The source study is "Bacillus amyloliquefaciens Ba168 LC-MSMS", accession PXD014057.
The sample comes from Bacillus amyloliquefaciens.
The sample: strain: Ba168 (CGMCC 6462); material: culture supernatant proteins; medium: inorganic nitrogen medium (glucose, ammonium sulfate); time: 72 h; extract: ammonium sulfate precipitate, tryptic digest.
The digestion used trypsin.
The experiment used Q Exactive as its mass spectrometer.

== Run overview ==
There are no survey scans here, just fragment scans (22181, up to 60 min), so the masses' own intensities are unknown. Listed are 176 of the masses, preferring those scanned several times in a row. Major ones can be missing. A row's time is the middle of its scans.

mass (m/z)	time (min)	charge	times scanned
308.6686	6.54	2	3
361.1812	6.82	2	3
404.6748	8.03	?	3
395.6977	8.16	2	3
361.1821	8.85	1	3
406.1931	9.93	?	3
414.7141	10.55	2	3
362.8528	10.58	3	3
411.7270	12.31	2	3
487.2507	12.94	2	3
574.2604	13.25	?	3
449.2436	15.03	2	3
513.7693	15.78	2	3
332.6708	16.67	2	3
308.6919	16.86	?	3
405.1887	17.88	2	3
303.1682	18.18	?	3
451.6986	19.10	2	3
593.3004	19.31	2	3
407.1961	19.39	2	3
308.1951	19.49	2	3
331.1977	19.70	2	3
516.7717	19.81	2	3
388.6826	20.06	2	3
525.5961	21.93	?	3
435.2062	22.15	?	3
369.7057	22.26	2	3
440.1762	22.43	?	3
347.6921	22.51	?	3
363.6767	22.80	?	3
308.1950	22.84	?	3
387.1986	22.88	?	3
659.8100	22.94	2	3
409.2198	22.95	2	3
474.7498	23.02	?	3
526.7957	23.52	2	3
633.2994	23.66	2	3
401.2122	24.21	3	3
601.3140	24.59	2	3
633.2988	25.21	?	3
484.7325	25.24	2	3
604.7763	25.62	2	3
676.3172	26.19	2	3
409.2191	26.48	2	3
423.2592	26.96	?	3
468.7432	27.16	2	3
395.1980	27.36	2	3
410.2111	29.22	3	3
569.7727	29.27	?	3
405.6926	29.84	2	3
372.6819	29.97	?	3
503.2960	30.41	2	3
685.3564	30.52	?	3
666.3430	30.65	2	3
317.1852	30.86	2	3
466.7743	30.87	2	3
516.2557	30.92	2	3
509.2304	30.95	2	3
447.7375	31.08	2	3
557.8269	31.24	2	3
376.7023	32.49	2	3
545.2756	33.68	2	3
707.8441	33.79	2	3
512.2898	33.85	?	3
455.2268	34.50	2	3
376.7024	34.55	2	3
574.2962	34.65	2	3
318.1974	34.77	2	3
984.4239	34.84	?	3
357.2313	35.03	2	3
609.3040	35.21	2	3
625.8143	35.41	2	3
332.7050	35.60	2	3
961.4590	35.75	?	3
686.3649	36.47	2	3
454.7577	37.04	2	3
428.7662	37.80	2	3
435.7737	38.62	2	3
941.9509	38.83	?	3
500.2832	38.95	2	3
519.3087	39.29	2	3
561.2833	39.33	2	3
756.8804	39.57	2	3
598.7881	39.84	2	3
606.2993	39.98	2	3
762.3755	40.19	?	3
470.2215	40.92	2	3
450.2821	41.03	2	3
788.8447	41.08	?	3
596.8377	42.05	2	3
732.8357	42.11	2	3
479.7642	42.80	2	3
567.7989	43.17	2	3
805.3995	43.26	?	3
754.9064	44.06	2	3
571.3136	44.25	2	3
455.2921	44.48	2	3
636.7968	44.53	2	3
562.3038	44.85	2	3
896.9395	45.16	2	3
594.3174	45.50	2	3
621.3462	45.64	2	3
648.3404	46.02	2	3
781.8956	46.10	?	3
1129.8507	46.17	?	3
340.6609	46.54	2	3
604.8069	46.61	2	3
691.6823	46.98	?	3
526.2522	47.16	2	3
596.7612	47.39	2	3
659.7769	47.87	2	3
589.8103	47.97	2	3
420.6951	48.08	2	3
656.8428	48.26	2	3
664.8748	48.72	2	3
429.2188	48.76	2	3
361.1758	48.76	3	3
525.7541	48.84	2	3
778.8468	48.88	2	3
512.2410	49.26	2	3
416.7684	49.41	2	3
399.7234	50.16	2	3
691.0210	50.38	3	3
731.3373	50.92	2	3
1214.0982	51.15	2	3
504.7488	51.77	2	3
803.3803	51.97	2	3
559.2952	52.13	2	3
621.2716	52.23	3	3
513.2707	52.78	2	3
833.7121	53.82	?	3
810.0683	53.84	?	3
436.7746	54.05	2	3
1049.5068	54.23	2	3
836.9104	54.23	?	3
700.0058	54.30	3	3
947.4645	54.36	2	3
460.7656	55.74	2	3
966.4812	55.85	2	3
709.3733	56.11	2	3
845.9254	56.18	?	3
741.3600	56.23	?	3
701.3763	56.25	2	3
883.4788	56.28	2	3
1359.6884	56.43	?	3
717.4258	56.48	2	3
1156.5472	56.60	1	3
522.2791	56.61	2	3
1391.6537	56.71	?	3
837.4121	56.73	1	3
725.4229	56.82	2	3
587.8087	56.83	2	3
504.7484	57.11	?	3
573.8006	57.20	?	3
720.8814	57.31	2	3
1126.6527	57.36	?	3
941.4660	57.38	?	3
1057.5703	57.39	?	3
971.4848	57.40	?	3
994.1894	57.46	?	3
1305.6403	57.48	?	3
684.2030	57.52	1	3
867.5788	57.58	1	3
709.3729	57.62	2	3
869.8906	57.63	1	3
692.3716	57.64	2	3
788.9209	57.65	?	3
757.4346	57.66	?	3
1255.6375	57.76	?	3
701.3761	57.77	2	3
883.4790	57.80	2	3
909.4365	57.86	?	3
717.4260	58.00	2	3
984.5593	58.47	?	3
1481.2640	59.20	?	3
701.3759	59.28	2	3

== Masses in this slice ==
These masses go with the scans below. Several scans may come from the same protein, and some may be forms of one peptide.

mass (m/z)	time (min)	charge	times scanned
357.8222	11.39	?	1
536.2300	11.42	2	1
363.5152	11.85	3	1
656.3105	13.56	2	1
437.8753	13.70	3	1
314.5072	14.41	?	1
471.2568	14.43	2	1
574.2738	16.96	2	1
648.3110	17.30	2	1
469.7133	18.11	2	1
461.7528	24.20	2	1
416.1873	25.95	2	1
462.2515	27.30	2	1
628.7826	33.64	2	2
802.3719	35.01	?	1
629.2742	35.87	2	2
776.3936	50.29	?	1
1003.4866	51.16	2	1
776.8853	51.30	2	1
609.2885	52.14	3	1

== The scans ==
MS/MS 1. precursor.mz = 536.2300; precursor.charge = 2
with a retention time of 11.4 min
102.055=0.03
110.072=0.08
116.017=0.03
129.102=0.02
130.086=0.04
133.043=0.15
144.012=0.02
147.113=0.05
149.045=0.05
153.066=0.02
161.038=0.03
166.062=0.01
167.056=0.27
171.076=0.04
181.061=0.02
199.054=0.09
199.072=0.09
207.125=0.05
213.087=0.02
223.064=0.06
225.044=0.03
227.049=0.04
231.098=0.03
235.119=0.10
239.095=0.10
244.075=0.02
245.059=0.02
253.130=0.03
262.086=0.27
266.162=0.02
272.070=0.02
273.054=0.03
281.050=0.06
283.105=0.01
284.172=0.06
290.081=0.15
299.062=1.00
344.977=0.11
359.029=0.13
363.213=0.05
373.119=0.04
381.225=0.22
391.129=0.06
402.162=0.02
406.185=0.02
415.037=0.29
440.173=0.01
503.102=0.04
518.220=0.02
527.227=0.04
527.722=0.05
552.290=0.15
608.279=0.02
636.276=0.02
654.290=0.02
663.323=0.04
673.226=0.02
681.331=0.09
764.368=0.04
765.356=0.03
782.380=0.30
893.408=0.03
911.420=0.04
Ion assignments: 147.11 is y1, 284.17 is y2, 381.23 is y3, 552.29 is y5, 681.33 is y6, 782.38 is y7, 911.42 is y8, 290.08 is b2, 391.13 is b3, 129.10 is y1-H2O, 130.09 is y1-NH3, 266.16 is y2-H2O, 363.21 is y3-H2O, 663.32 is y6-H2O, 764.37 is y7-H2O, 765.36 is y7-NH3, 893.41 is y8-H2O, 272.07 is b2-H2O, 373.12 is b3-H2O, 673.23 is b6-H2O, 133.04 is a1, 262.09 is a2, 527.23 is parent-H2O^2, 527.72 is parent-NH3^2, 402.16 is internal TEGN, 406.19 is internal GNPH, 102.06 is imm(E), 110.07 is imm(H)
First choice: C(cam)ETEGNPHK - very high, 99%
Source protein: Peptidyl-prolyl cis-trans isomerase (PV946_01615, A0A9Q3QJE4)

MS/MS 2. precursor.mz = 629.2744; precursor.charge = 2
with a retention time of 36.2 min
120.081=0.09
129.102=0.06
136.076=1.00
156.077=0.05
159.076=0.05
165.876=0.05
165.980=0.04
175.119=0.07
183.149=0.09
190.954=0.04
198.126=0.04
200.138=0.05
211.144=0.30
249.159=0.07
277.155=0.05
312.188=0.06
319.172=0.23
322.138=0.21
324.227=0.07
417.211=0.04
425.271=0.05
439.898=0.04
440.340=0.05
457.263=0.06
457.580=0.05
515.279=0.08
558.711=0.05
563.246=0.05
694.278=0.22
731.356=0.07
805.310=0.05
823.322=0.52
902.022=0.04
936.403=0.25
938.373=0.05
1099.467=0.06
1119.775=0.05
Ion assignments: 175.12 is y1, 319.17 is y3, 563.25 is y5, 694.28 is y6, 823.32 is y7, 936.40 is y8, 1099.47 is y9, 159.08 is b2, 322.14 is b3, 805.31 is y7-H2O, 417.21 is b4-H2O, 249.16 is internal YI-CO, 277.16 is internal YI, 136.08 is imm(Y)
First choice: TGYIEMEN(deam)GSR - very high, 98%
Source protein: Peptidyl-prolyl cis-trans isomerase (PV946_01615, A0A9Q3QJE4)

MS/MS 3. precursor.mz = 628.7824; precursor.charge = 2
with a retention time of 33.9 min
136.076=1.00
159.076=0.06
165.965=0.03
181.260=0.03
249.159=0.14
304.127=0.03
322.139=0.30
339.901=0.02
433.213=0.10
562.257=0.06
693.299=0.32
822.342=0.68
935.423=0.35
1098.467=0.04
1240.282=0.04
Relative to scan 2, this peptide measures about 0.98 Da lighter. Shared peaks include that scan's b2 and b3. Moved by the same mass: that scan's y5 to 562.26, y6 to 693.30, y7 to 822.34, y8 to 935.42.
Ion assignments: 433.21 is y4, 562.26 is y5, 693.30 is y6, 822.34 is y7, 935.42 is y8, 159.08 is b2, 322.14 is b3, 304.13 is b3-H2O, 136.08 is imm(Y)
First choice: TGYIEMENGSR - very high, 99%
Source protein: Peptidyl-prolyl cis-trans isomerase (PV946_01615, A0A9Q3QJE4)

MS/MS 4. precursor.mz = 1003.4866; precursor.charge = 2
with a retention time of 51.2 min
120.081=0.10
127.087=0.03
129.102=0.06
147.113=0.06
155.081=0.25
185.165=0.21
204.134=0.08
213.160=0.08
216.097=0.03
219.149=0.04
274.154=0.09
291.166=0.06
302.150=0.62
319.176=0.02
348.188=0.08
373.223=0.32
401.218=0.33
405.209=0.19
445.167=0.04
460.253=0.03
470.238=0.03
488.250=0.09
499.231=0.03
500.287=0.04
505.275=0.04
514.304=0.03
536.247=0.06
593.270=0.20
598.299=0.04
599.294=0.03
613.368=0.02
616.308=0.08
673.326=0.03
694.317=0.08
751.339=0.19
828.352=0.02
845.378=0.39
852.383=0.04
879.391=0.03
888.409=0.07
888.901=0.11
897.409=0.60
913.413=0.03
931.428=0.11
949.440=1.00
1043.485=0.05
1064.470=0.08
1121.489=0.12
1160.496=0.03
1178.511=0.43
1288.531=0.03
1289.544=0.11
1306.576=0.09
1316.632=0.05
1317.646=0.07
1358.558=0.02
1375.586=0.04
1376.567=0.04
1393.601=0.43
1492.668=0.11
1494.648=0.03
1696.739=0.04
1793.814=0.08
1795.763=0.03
Ion assignments: 147.11 is y1, 204.13 is y2, 291.17 is y3, 348.19 is y4, 405.21 is y5, 536.25 is y6, 593.27 is y7, 694.32 is y8, 751.34 is y9, 852.38 is y10, 949.44 is y11, 1064.47 is y12, 1121.49 is y13, 1178.51 is y14, 1306.58 is y15, 1393.60 is y16, 1492.67 is y17, 1793.81 is y20, 897.41 is y20^2, 213.16 is b2, 514.30 is b5, 613.37 is b6, 129.10 is y1-H2O, 931.43 is y11-H2O, 1160.50 is y14-H2O, 1289.54 is y15-NH3, 1375.59 is y16-H2O, 1376.57 is y16-NH3, 888.41 is y20-H2O^2, 888.90 is y20-NH3^2, 185.17 is a2, 127.09 is internal PG-CO, 155.08 is internal PG, 216.10 is internal SQ, 302.15 is internal PGF, 401.22 is internal PGFV, 488.25 is internal PGFVS, 616.31 is internal PGFVSQ, 120.08 is imm(F)
First choice: VIPGFVSQGGDPTGTGMGGSGK - very high, 99%
Source protein: Peptidyl-prolyl cis-trans isomerase (PV946_01615, A0A9Q3QJE4)

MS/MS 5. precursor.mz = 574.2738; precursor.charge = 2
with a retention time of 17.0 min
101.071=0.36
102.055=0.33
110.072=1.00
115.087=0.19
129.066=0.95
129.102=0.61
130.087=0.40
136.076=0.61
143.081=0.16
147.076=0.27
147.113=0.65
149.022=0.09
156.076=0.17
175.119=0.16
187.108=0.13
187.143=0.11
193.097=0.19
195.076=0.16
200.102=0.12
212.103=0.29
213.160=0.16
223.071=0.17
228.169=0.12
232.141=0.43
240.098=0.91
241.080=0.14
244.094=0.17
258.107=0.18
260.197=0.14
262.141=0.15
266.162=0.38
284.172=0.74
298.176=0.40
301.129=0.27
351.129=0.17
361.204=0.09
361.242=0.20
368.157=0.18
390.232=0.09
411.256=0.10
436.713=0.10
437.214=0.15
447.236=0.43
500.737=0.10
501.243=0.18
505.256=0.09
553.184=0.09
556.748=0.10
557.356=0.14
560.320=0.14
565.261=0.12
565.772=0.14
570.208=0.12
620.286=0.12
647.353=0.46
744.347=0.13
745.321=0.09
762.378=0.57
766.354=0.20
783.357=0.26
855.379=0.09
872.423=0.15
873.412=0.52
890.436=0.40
Ion assignments: 147.11 is y1, 284.17 is y2, 447.24 is y3, 560.32 is y4, 647.35 is y5, 762.38 is y6, 890.44 is y7, 258.11 is b2, 129.10 is y1-H2O, 130.09 is y1-NH3, 266.16 is y2-H2O, 872.42 is y7-H2O, 873.41 is y7-NH3, 436.71 is y7-H2O^2, 437.21 is y7-NH3^2, 501.24 is y8-NH3^2, 240.10 is b2-H2O, 241.08 is b2-NH3, 368.16 is b3-H2O, 102.06 is a1, 244.09 is internal QD, 301.13 is internal YH, 101.07 is imm(Q), 110.07 is imm(H), 136.08 is imm(Y)
First choice: EQQDSLYHK - very high, 99%
Source protein: TraR/DksA C4-type zinc finger protein (PV946_00255, A0AAP3YAM8)

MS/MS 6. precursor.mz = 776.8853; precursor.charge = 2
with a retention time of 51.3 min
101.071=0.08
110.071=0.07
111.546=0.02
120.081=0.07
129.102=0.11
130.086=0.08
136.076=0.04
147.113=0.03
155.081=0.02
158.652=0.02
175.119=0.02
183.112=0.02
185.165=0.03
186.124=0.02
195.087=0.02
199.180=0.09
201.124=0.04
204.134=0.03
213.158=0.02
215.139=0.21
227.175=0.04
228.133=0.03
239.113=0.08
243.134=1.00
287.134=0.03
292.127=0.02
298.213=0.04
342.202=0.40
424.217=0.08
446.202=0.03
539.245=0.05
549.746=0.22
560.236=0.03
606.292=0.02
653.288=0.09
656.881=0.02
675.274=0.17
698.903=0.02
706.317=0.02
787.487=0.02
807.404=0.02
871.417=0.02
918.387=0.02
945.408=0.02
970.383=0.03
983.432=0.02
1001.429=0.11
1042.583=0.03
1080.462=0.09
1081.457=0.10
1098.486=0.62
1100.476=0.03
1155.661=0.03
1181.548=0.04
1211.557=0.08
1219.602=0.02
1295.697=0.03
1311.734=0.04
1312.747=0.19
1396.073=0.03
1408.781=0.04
Ion assignments: 147.11 is y1, 204.13 is y2, 424.22 is y4, 539.25 is y5, 653.29 is y6, 1001.43 is y9, 1098.49 is y10, 549.75 is y10^2, 1211.56 is y11, 606.29 is y11^2, 243.13 is b2, 342.20 is b3, 129.10 is y1-H2O, 130.09 is y1-NH3, 186.12 is y2-H2O, 1081.46 is y10-NH3, 215.14 is a2, 155.08 is internal PG, 185.17 is internal VL-CO, 213.16 is internal VL, 292.13 is internal YQ, 446.20 is internal PGYQ, 675.27 is internal PGYQNN(deam), 101.07 is imm(Q), 136.08 is imm(Y)
First choice: LEVLPGYQNN(deam)GYGK - very high, 98%
Source protein: Uncharacterized N-acetyltransferase BKP66_01930 (BKP66_01930, A0AAP7TCE9)

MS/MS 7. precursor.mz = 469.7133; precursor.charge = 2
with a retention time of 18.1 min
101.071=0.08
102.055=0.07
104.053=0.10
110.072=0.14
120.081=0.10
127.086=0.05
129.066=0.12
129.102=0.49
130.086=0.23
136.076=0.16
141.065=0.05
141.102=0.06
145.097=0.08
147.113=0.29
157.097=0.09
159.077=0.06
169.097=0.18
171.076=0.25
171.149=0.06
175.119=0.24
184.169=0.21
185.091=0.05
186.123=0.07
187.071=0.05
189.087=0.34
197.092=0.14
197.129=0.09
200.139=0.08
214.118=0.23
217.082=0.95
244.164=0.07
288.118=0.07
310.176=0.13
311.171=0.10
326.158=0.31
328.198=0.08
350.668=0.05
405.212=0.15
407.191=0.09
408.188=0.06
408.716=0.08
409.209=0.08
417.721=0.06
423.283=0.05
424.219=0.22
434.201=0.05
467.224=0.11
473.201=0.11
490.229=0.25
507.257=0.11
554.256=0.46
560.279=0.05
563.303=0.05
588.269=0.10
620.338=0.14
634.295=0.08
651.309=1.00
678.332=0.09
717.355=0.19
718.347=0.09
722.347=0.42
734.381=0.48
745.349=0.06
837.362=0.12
Ion assignments: 175.12 is y1, 467.22 is y3, 554.26 is y4, 651.31 is y5, 326.16 is y5^2, 722.35 is y6, 217.08 is b2, 288.12 is b3, 189.09 is a2, 102.06 is imm(E), 136.08 is imm(Y)
First choice: TDAPSYER - very high, 99%
Source protein: TraR/DksA C4-type zinc finger protein (PV946_00255, A0AAP3YAM8)

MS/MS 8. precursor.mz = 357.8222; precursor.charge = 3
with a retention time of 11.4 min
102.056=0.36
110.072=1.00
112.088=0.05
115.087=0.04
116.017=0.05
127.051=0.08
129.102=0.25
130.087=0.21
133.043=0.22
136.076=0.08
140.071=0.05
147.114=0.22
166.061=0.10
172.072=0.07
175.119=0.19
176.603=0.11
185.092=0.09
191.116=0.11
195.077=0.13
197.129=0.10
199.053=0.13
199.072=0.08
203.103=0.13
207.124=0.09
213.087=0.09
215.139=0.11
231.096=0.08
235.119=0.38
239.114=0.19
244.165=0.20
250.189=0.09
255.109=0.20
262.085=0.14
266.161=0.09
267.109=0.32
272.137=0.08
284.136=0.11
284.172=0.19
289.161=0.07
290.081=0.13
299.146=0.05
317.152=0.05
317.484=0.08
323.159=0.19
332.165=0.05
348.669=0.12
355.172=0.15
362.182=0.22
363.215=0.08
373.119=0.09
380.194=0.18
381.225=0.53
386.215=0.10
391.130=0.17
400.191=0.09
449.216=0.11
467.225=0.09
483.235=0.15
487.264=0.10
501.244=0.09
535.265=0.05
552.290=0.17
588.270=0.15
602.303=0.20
Same neutral mass as scan 1, at another charge and at about the same time. Recurring here: scan 1's b2, b3, y1, y2, y3 and y5.
Ion assignments: 147.11 is y1, 284.17 is y2, 381.23 is y3, 191.12 is y3^2, 552.29 is y5, 290.08 is b2, 391.13 is b3, 129.10 is y1-H2O, 130.09 is y1-NH3, 266.16 is y2-H2O, 363.22 is y3-H2O, 535.27 is y5-NH3, 332.17 is y6-H2O^2, 373.12 is b3-H2O, 133.04 is a1, 262.09 is a2, 102.06 is imm(E), 110.07 is imm(H)
First choice: C(cam)ETEGNPHK - very high, 99%
Source protein: Peptidyl-prolyl cis-trans isomerase (PV946_01615, A0A9Q3QJE4)

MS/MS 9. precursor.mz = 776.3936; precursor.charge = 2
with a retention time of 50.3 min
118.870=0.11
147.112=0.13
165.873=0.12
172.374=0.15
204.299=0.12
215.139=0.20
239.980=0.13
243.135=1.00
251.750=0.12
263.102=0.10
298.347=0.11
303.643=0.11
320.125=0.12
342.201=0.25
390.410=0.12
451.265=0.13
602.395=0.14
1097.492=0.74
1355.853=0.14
Against scan 6, the neutral mass is about 0.98 Da lighter. The peaks in common include that scan's b2, b3 and y1. Shifted by that mass: that scan's y10 to 1097.49.
Ion assignments: 147.11 is y1, 1097.49 is y10, 243.14 is b2, 342.20 is b3, 215.14 is a2
First choice: LEVLPGYQNNGYGK - high, 85%
Source protein: Uncharacterized N-acetyltransferase BKP66_01930 (BKP66_01930, A0AAP7TCE9)

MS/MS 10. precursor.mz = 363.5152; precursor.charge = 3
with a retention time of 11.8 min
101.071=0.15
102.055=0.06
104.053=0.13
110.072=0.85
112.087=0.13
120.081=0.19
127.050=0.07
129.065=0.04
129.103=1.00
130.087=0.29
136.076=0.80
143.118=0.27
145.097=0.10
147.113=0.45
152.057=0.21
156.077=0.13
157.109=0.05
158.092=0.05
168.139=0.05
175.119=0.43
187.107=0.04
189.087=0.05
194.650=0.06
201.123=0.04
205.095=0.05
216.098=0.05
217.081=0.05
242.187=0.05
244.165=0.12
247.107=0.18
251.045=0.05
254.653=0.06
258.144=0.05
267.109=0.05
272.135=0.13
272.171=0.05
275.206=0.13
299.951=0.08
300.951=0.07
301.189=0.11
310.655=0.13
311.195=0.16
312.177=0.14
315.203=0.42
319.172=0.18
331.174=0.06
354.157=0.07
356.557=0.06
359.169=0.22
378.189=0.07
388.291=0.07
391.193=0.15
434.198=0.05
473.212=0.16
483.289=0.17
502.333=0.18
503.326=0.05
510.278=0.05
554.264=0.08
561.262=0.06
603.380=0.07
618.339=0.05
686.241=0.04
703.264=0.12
Ion assignments: -
First choice: unknown

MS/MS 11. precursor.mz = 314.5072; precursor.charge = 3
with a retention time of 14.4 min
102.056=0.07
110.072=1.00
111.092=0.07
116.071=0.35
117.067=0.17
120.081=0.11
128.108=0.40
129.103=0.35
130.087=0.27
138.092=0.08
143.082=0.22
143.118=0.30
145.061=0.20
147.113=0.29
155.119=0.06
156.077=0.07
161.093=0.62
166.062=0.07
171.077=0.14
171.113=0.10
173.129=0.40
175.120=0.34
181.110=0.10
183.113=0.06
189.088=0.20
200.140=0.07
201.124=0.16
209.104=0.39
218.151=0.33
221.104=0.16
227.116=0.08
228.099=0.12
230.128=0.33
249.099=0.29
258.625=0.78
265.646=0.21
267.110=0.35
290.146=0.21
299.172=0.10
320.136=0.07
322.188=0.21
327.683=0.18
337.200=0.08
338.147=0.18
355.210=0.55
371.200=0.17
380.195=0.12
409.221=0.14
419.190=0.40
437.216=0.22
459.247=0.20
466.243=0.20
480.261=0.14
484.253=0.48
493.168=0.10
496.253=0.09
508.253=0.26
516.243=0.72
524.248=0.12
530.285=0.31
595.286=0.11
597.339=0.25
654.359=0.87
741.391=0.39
Ion assignments: 147.11 is y1, 218.15 is y2, 355.21 is y3, 484.25 is y4, 597.34 is y5, 299.17 is y5^2, 654.36 is y6, 327.68 is y6^2, 741.39 is y7, 371.20 is y7^2, 201.12 is b2, 129.10 is y1-H2O, 130.09 is y1-NH3, 200.14 is y2-H2O, 337.20 is y3-H2O, 466.24 is y4-H2O, 183.11 is b2-H2O, 173.13 is a2, 320.14 is internal EHA-H2O, 338.15 is internal EHA, 380.20 is internal LEH, 437.22 is internal GLEH, 102.06 is imm(E), 110.07 is imm(H)
First choice: VTSGLEHAK - very high, 99%
Source protein: Peptidyl-prolyl cis-trans isomerase (PV946_01615, A0A9Q3QJE4)

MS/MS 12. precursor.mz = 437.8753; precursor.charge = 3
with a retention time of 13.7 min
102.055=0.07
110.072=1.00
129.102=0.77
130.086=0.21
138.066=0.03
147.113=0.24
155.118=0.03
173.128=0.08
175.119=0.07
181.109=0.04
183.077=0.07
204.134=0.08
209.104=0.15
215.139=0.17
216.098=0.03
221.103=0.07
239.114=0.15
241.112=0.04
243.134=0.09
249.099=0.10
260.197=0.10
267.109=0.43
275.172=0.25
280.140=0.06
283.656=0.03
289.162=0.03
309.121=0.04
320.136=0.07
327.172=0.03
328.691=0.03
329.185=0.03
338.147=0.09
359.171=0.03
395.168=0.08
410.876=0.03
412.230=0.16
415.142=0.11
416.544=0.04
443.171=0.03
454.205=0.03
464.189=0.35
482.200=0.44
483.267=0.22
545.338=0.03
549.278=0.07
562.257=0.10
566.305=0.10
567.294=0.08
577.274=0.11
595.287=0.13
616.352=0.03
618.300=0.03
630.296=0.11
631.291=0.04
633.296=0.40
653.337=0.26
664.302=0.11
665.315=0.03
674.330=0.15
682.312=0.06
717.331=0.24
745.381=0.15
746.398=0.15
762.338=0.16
Ion assignments: 147.11 is y1, 204.13 is y2, 275.17 is y3, 412.23 is y4, 483.27 is y5, 717.33 is y7, 359.17 is y7^2, 267.11 is b2, 338.15 is b3, 395.17 is b4, 482.20 is b5, 595.29 is b6, 682.31 is b7, 129.10 is y1-H2O, 130.09 is y1-NH3, 566.31 is y6-CH4SO, 653.34 is y7-CH4SO, 327.17 is y7-CH4SO^2, 249.10 is b2-H2O, 320.14 is b3-H2O, 464.19 is b5-H2O, 577.27 is b6-H2O, 664.30 is b7-H2O, 239.11 is a2, 454.21 is a5, 416.54 is parent-CH4SO^3, 181.11 is internal AH-CO, 209.10 is internal AH, 216.10 is internal AGS, 280.14 is internal AHA, 443.17 is internal SM(ox)AH, 102.06 is imm(E), 110.07 is imm(H)
First choice: HEAGSLSM(ox)AHAGK - very high, 99%
Source protein: Peptidyl-prolyl cis-trans isomerase (PV946_01615, A0A9Q3QJE4)

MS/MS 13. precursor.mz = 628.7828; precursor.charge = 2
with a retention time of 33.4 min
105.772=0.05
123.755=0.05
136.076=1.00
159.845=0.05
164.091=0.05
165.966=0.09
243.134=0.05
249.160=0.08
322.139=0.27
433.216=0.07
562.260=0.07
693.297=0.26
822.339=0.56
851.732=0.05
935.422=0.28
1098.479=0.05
The same precursor as scan 3. The peaks in common include scan 3's b3, y4, y5, y6, y7 and y8.
Ion assignments: 433.22 is y4, 562.26 is y5, 693.30 is y6, 822.34 is y7, 935.42 is y8, 1098.48 is y9, 322.14 is b3, 243.13 is internal IE, 136.08 is imm(Y)
First choice: TGYIEMENGSR - very high, 99%
Source protein: Peptidyl-prolyl cis-trans isomerase (PV946_01615, A0A9Q3QJE4)

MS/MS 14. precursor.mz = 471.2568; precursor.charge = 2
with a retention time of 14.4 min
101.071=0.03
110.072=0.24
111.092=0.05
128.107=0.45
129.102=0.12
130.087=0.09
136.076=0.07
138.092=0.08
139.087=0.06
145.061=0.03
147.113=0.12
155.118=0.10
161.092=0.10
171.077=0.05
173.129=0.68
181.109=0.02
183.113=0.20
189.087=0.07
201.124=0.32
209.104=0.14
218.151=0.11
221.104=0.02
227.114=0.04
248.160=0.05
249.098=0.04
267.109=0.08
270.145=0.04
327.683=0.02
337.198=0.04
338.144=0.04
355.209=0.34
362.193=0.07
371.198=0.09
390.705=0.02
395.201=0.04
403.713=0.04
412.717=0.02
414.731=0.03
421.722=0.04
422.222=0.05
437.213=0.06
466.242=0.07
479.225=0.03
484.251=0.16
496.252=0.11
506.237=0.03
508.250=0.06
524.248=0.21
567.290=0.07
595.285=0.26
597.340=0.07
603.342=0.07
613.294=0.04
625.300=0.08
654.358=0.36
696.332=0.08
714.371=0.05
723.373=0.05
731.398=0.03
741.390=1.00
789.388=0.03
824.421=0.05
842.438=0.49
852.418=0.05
Same neutral mass as scan 11, at another charge and at about the same time. Shared peaks include that scan's y2, y3, y4, y5, y6, y6^2, y7 and y7^2.
Ion assignments: 147.11 is y1, 218.15 is y2, 355.21 is y3, 484.25 is y4, 597.34 is y5, 654.36 is y6, 327.68 is y6^2, 741.39 is y7, 371.20 is y7^2, 842.44 is y8, 421.72 is y8^2, 201.12 is b2, 129.10 is y1-H2O, 130.09 is y1-NH3, 337.20 is y3-H2O, 466.24 is y4-H2O, 723.37 is y7-H2O, 362.19 is y7-H2O^2, 824.42 is y8-H2O, 412.72 is y8-H2O^2, 183.11 is b2-H2O, 270.15 is b3-H2O, 173.13 is a2, 145.06 is internal SG, 161.09 is internal TS-CO, 171.08 is internal TS-H2O, 181.11 is internal HA-CO, 189.09 is internal TS, 209.10 is internal HA, 249.10 is internal EH-H2O, 267.11 is internal EH, 338.14 is internal EHA, 437.21 is internal GLEH, 110.07 is imm(H)
First choice: VTSGLEHAK - very high, 99%
Source protein: Peptidyl-prolyl cis-trans isomerase (PV946_01615, A0A9Q3QJE4)

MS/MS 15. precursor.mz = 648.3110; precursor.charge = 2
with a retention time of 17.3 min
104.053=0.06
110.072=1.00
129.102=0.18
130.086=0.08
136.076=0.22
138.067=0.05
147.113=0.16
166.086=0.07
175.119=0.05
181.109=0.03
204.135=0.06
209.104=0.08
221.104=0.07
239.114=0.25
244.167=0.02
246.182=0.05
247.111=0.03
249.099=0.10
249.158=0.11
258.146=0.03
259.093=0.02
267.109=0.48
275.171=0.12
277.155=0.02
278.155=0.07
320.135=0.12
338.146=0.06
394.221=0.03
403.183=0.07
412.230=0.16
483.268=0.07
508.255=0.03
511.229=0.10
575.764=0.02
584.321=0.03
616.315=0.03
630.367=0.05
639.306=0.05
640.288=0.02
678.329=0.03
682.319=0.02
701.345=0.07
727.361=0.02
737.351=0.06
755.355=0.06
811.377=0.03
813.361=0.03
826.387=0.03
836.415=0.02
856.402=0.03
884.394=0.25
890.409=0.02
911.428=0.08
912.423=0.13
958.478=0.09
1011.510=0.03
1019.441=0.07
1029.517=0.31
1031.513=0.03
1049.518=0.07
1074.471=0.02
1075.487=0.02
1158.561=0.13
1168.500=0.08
Compared with scan 12, this peptide measures about 16.00 Da lighter. The peaks in common include that scan's b2, b3, b7, y1, y2, y3, y4 and y5. Moved by the same mass: scan 12's y7 to 701.35.
Ion assignments: 147.11 is y1, 204.14 is y2, 275.17 is y3, 412.23 is y4, 483.27 is y5, 701.35 is y7, 958.48 is y10, 1029.52 is y11, 1158.56 is y12, 267.11 is b2, 338.15 is b3, 682.32 is b7, 813.36 is b8, 884.39 is b9, 511.23 is b10^2, 129.10 is y1-H2O, 130.09 is y1-NH3, 258.15 is y3-NH3, 394.22 is y4-H2O, 1011.51 is y11-H2O, 249.10 is b2-H2O, 320.14 is b3-H2O, 1074.47 is b11-H2O, 239.11 is a2, 856.40 is a9, 639.31 is parent-H2O^2, 181.11 is internal AH-CO, 209.10 is internal AH, 104.05 is imm(M), 110.07 is imm(H)
First choice: HEAGSLSMAHAGK - very high, 99%
Source protein: Peptidyl-prolyl cis-trans isomerase (PV946_01615, A0A9Q3QJE4)

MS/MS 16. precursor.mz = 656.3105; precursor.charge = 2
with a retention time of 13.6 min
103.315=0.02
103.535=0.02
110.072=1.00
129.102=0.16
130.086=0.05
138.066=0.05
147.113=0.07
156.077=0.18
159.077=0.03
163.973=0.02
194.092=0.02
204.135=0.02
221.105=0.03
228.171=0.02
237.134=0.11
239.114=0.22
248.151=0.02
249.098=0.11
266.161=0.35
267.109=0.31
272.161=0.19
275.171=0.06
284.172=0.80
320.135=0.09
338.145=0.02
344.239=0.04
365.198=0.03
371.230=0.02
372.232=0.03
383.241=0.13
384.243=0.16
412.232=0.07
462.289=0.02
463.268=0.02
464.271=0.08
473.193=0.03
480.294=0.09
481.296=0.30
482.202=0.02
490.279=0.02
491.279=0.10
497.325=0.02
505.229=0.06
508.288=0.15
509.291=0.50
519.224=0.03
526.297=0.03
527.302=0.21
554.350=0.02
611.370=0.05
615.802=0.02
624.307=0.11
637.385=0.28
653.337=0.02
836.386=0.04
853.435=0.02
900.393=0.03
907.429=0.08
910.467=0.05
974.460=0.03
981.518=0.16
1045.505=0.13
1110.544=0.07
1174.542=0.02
Same neutral mass as scan 12, in a different charge state and at about the same time. Recurring here: that scan's b2, b3, b5, y1, y2, y3 and y4.
Ion assignments: 147.11 is y1, 204.14 is y2, 275.17 is y3, 412.23 is y4, 974.46 is y10, 1045.51 is y11, 1174.54 is y12, 267.11 is b2, 338.15 is b3, 482.20 is b5, 900.39 is b9, 519.22 is b10^2, 129.10 is y1-H2O, 130.09 is y1-NH3, 653.34 is y7-CH4SO, 249.10 is b2-H2O, 320.14 is b3-H2O, 836.39 is b9-CH4SO, 239.11 is a2, 624.31 is parent-CH4SO^2, 110.07 is imm(H)
First choice: HEAGSLSM(ox)AHAGK - very high, 99%
Source protein: Peptidyl-prolyl cis-trans isomerase (PV946_01615, A0A9Q3QJE4)

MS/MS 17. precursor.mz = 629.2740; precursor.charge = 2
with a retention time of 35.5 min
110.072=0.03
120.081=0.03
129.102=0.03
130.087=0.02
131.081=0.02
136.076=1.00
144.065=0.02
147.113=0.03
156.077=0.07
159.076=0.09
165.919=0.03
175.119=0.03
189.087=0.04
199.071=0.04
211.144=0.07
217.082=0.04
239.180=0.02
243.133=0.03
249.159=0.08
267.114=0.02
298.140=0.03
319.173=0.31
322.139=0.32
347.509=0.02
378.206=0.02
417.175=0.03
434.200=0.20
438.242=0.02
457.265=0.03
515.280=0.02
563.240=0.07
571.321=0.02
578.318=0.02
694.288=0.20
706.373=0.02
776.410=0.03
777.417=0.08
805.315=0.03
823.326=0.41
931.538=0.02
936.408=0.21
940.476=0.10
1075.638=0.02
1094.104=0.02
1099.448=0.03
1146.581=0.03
Same precursor as scan 2. Recurring here: scan 2's b2, b3, y1, y3, y5, y6, y7 and y8.
Ion assignments: 175.12 is y1, 319.17 is y3, 434.20 is y4, 563.24 is y5, 694.29 is y6, 823.33 is y7, 936.41 is y8, 159.08 is b2, 322.14 is b3, 417.18 is y4-NH3, 805.32 is y7-H2O, 131.08 is a2, 243.13 is internal IE, 136.08 is imm(Y)
First choice: TGYIEMEN(deam)GSR - very high, 99%
Source protein: Peptidyl-prolyl cis-trans isomerase (PV946_01615, A0A9Q3QJE4)

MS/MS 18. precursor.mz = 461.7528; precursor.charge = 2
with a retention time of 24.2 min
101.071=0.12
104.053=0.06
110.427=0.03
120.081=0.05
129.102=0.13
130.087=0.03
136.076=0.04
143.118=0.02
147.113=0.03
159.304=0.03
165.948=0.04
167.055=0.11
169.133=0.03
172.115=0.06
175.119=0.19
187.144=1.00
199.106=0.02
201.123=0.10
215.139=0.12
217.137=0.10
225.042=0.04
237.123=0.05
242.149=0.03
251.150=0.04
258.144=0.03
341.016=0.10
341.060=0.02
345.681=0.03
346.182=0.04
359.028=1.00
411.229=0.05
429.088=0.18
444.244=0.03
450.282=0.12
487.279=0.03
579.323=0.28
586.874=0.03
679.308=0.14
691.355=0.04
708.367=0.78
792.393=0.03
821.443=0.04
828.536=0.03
Ion assignments: 175.12 is y1, 450.28 is y3, 579.32 is y4, 708.37 is y5, 821.44 is y6, 411.23 is y6^2, 215.14 is b2, 345.68 is y5-H2O^2, 187.14 is a2, 120.08 is imm(F)
First choice: TLEEFKR - high, 95%
Source protein: Uncharacterized N-acetyltransferase BKP66_01930 (BKP66_01930, A0AAP7TCE9)

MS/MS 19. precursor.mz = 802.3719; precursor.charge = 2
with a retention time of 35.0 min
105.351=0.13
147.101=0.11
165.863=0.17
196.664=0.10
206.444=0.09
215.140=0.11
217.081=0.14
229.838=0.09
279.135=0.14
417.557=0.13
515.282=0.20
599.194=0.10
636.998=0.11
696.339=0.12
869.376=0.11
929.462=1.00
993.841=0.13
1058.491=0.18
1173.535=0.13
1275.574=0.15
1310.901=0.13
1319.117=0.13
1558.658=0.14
Ion assignments: 929.46 is y8, 1058.49 is y9, 1173.54 is y10, 217.08 is b2
First choice: TDITDEPAC(cam)QNAIR - high, 90%
Source protein: Dihydroanticapsin 7-dehydrogenase (bacC, A0AAP4DHM9)

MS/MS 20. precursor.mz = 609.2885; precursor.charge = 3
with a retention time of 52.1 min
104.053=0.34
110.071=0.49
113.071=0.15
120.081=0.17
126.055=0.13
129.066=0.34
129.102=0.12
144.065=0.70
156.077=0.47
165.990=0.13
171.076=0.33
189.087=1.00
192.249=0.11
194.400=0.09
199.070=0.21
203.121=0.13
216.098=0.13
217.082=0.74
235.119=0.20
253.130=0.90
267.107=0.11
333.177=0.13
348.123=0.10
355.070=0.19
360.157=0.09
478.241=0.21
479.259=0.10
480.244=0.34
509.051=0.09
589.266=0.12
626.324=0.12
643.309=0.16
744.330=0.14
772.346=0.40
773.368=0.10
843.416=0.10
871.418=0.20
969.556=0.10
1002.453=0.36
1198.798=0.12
Ion assignments: 156.08 is y1, 253.13 is y2, 478.24 is y4, 843.42 is y7, 217.08 is b2, 235.12 is y2-H2O, 199.07 is b2-H2O, 189.09 is a2, 216.10 is internal SQ, 267.11 is internal HE, 479.26 is internal IVHE, 110.07 is imm(H), 120.08 is imm(F)
First choice: DTGSSQFFIVHEPQPH - high, 90%
Source protein: Peptidyl-prolyl cis-trans isomerase (PV946_01615, A0A9Q3QJE4)

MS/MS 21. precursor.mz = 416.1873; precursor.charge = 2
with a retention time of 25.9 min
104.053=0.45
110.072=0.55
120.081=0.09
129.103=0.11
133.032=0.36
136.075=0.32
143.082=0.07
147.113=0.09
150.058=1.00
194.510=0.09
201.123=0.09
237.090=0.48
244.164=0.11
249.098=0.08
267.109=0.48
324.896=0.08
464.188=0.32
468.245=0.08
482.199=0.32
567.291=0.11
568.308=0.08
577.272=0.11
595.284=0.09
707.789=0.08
Against scan 12, this peptide measures about 480.24 Da lighter. Shared peaks include that scan's b2, b5 and b6. Shifted by that mass: scan 12's y7 to 237.09 (y2 here).
Ion assignments: 150.06 is y1, 237.09 is y2, 267.11 is b2, 482.20 is b5, 595.28 is b6, 249.10 is b2-H2O, 464.19 is b5-H2O, 577.27 is b6-H2O, 567.29 is a6, 201.12 is internal SL, 104.05 is imm(M), 110.07 is imm(H)
First choice: HEAGSLSM - very high, 99%
Source protein: Peptidyl-prolyl cis-trans isomerase (PV946_01615, A0A9Q3QJE4)

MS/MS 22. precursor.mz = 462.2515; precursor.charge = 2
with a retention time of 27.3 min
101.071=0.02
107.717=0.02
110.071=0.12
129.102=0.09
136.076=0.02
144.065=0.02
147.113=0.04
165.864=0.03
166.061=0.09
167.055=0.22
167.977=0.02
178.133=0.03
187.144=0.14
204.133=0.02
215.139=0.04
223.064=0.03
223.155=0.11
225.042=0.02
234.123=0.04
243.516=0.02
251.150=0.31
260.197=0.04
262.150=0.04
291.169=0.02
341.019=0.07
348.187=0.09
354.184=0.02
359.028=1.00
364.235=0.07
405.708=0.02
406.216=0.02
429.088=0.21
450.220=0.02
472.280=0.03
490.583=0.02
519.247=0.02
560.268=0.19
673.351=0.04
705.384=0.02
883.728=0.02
Ion assignments: -
First choice: none found

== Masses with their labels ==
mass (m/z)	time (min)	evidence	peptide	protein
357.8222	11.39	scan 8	C(cam)ETEGNPHK	Peptidyl-prolyl cis-trans isomerase (A0A9Q3QJE4)
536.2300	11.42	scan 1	C(cam)ETEGNPHK	Peptidyl-prolyl cis-trans isomerase (A0A9Q3QJE4)
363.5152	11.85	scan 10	unassigned	-
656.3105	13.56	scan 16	HEAGSLSM(ox)AHAGK	Peptidyl-prolyl cis-trans isomerase (A0A9Q3QJE4)
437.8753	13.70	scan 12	HEAGSLSM(ox)AHAGK	Peptidyl-prolyl cis-trans isomerase (A0A9Q3QJE4)
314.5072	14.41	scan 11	VTSGLEHAK	Peptidyl-prolyl cis-trans isomerase (A0A9Q3QJE4)
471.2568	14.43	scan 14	VTSGLEHAK	Peptidyl-prolyl cis-trans isomerase (A0A9Q3QJE4)
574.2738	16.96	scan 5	EQQDSLYHK	TraR/DksA C4-type zinc finger protein (A0AAP3YAM8)
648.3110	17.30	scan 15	HEAGSLSMAHAGK	Peptidyl-prolyl cis-trans isomerase (A0A9Q3QJE4)
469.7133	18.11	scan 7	TDAPSYER	TraR/DksA C4-type zinc finger protein (A0AAP3YAM8)
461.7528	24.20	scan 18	TLEEFKR	Uncharacterized N-acetyltransferase BKP66_01930 (A0AAP7TCE9)
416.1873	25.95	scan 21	HEAGSLSM	Peptidyl-prolyl cis-trans isomerase (A0A9Q3QJE4)
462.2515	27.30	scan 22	unassigned	-
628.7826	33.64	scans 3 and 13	TGYIEMENGSR	Peptidyl-prolyl cis-trans isomerase (A0A9Q3QJE4)
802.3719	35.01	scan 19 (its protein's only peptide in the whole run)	TDITDEPAC(cam)QNAIR	bacC (rests on one peptide)
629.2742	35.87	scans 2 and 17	TGYIEMEN(deam)GSR	Peptidyl-prolyl cis-trans isomerase (A0A9Q3QJE4)
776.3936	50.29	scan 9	LEVLPGYQNNGYGK	Uncharacterized N-acetyltransferase BKP66_01930 (A0AAP7TCE9)
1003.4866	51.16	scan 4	VIPGFVSQGGDPTGTGMGGSGK	Peptidyl-prolyl cis-trans isomerase (A0A9Q3QJE4)
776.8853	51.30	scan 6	LEVLPGYQNN(deam)GYGK	Uncharacterized N-acetyltransferase BKP66_01930 (A0AAP7TCE9)
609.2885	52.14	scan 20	DTGSSQFFIVHEPQPH	Peptidyl-prolyl cis-trans isomerase (A0A9Q3QJE4)

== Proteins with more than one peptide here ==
- Scans 1, 2, 3, 4, 8, 11, 12, 13, 14, 15, 16, 17, 20 and 21: 7 peptides of Peptidyl-prolyl cis-trans isomerase (PV946_01615, A0A9Q3QJE4). These scans cover residues 3-13, 47-68, 72-109 and 120-128 of its 143 residues.
- Scans 5 and 7: 2 peptides of TraR/DksA C4-type zinc finger protein (PV946_00255, A0AAP3YAM8). These scans cover residues 6-14 and 123-130 of its 163 residues.
- Scans 6, 9 and 18: 2 peptides of Uncharacterized N-acetyltransferase BKP66_01930 (BKP66_01930, A0AAP7TCE9). These scans cover residues 13-19 and 85-98 of its 160 residues.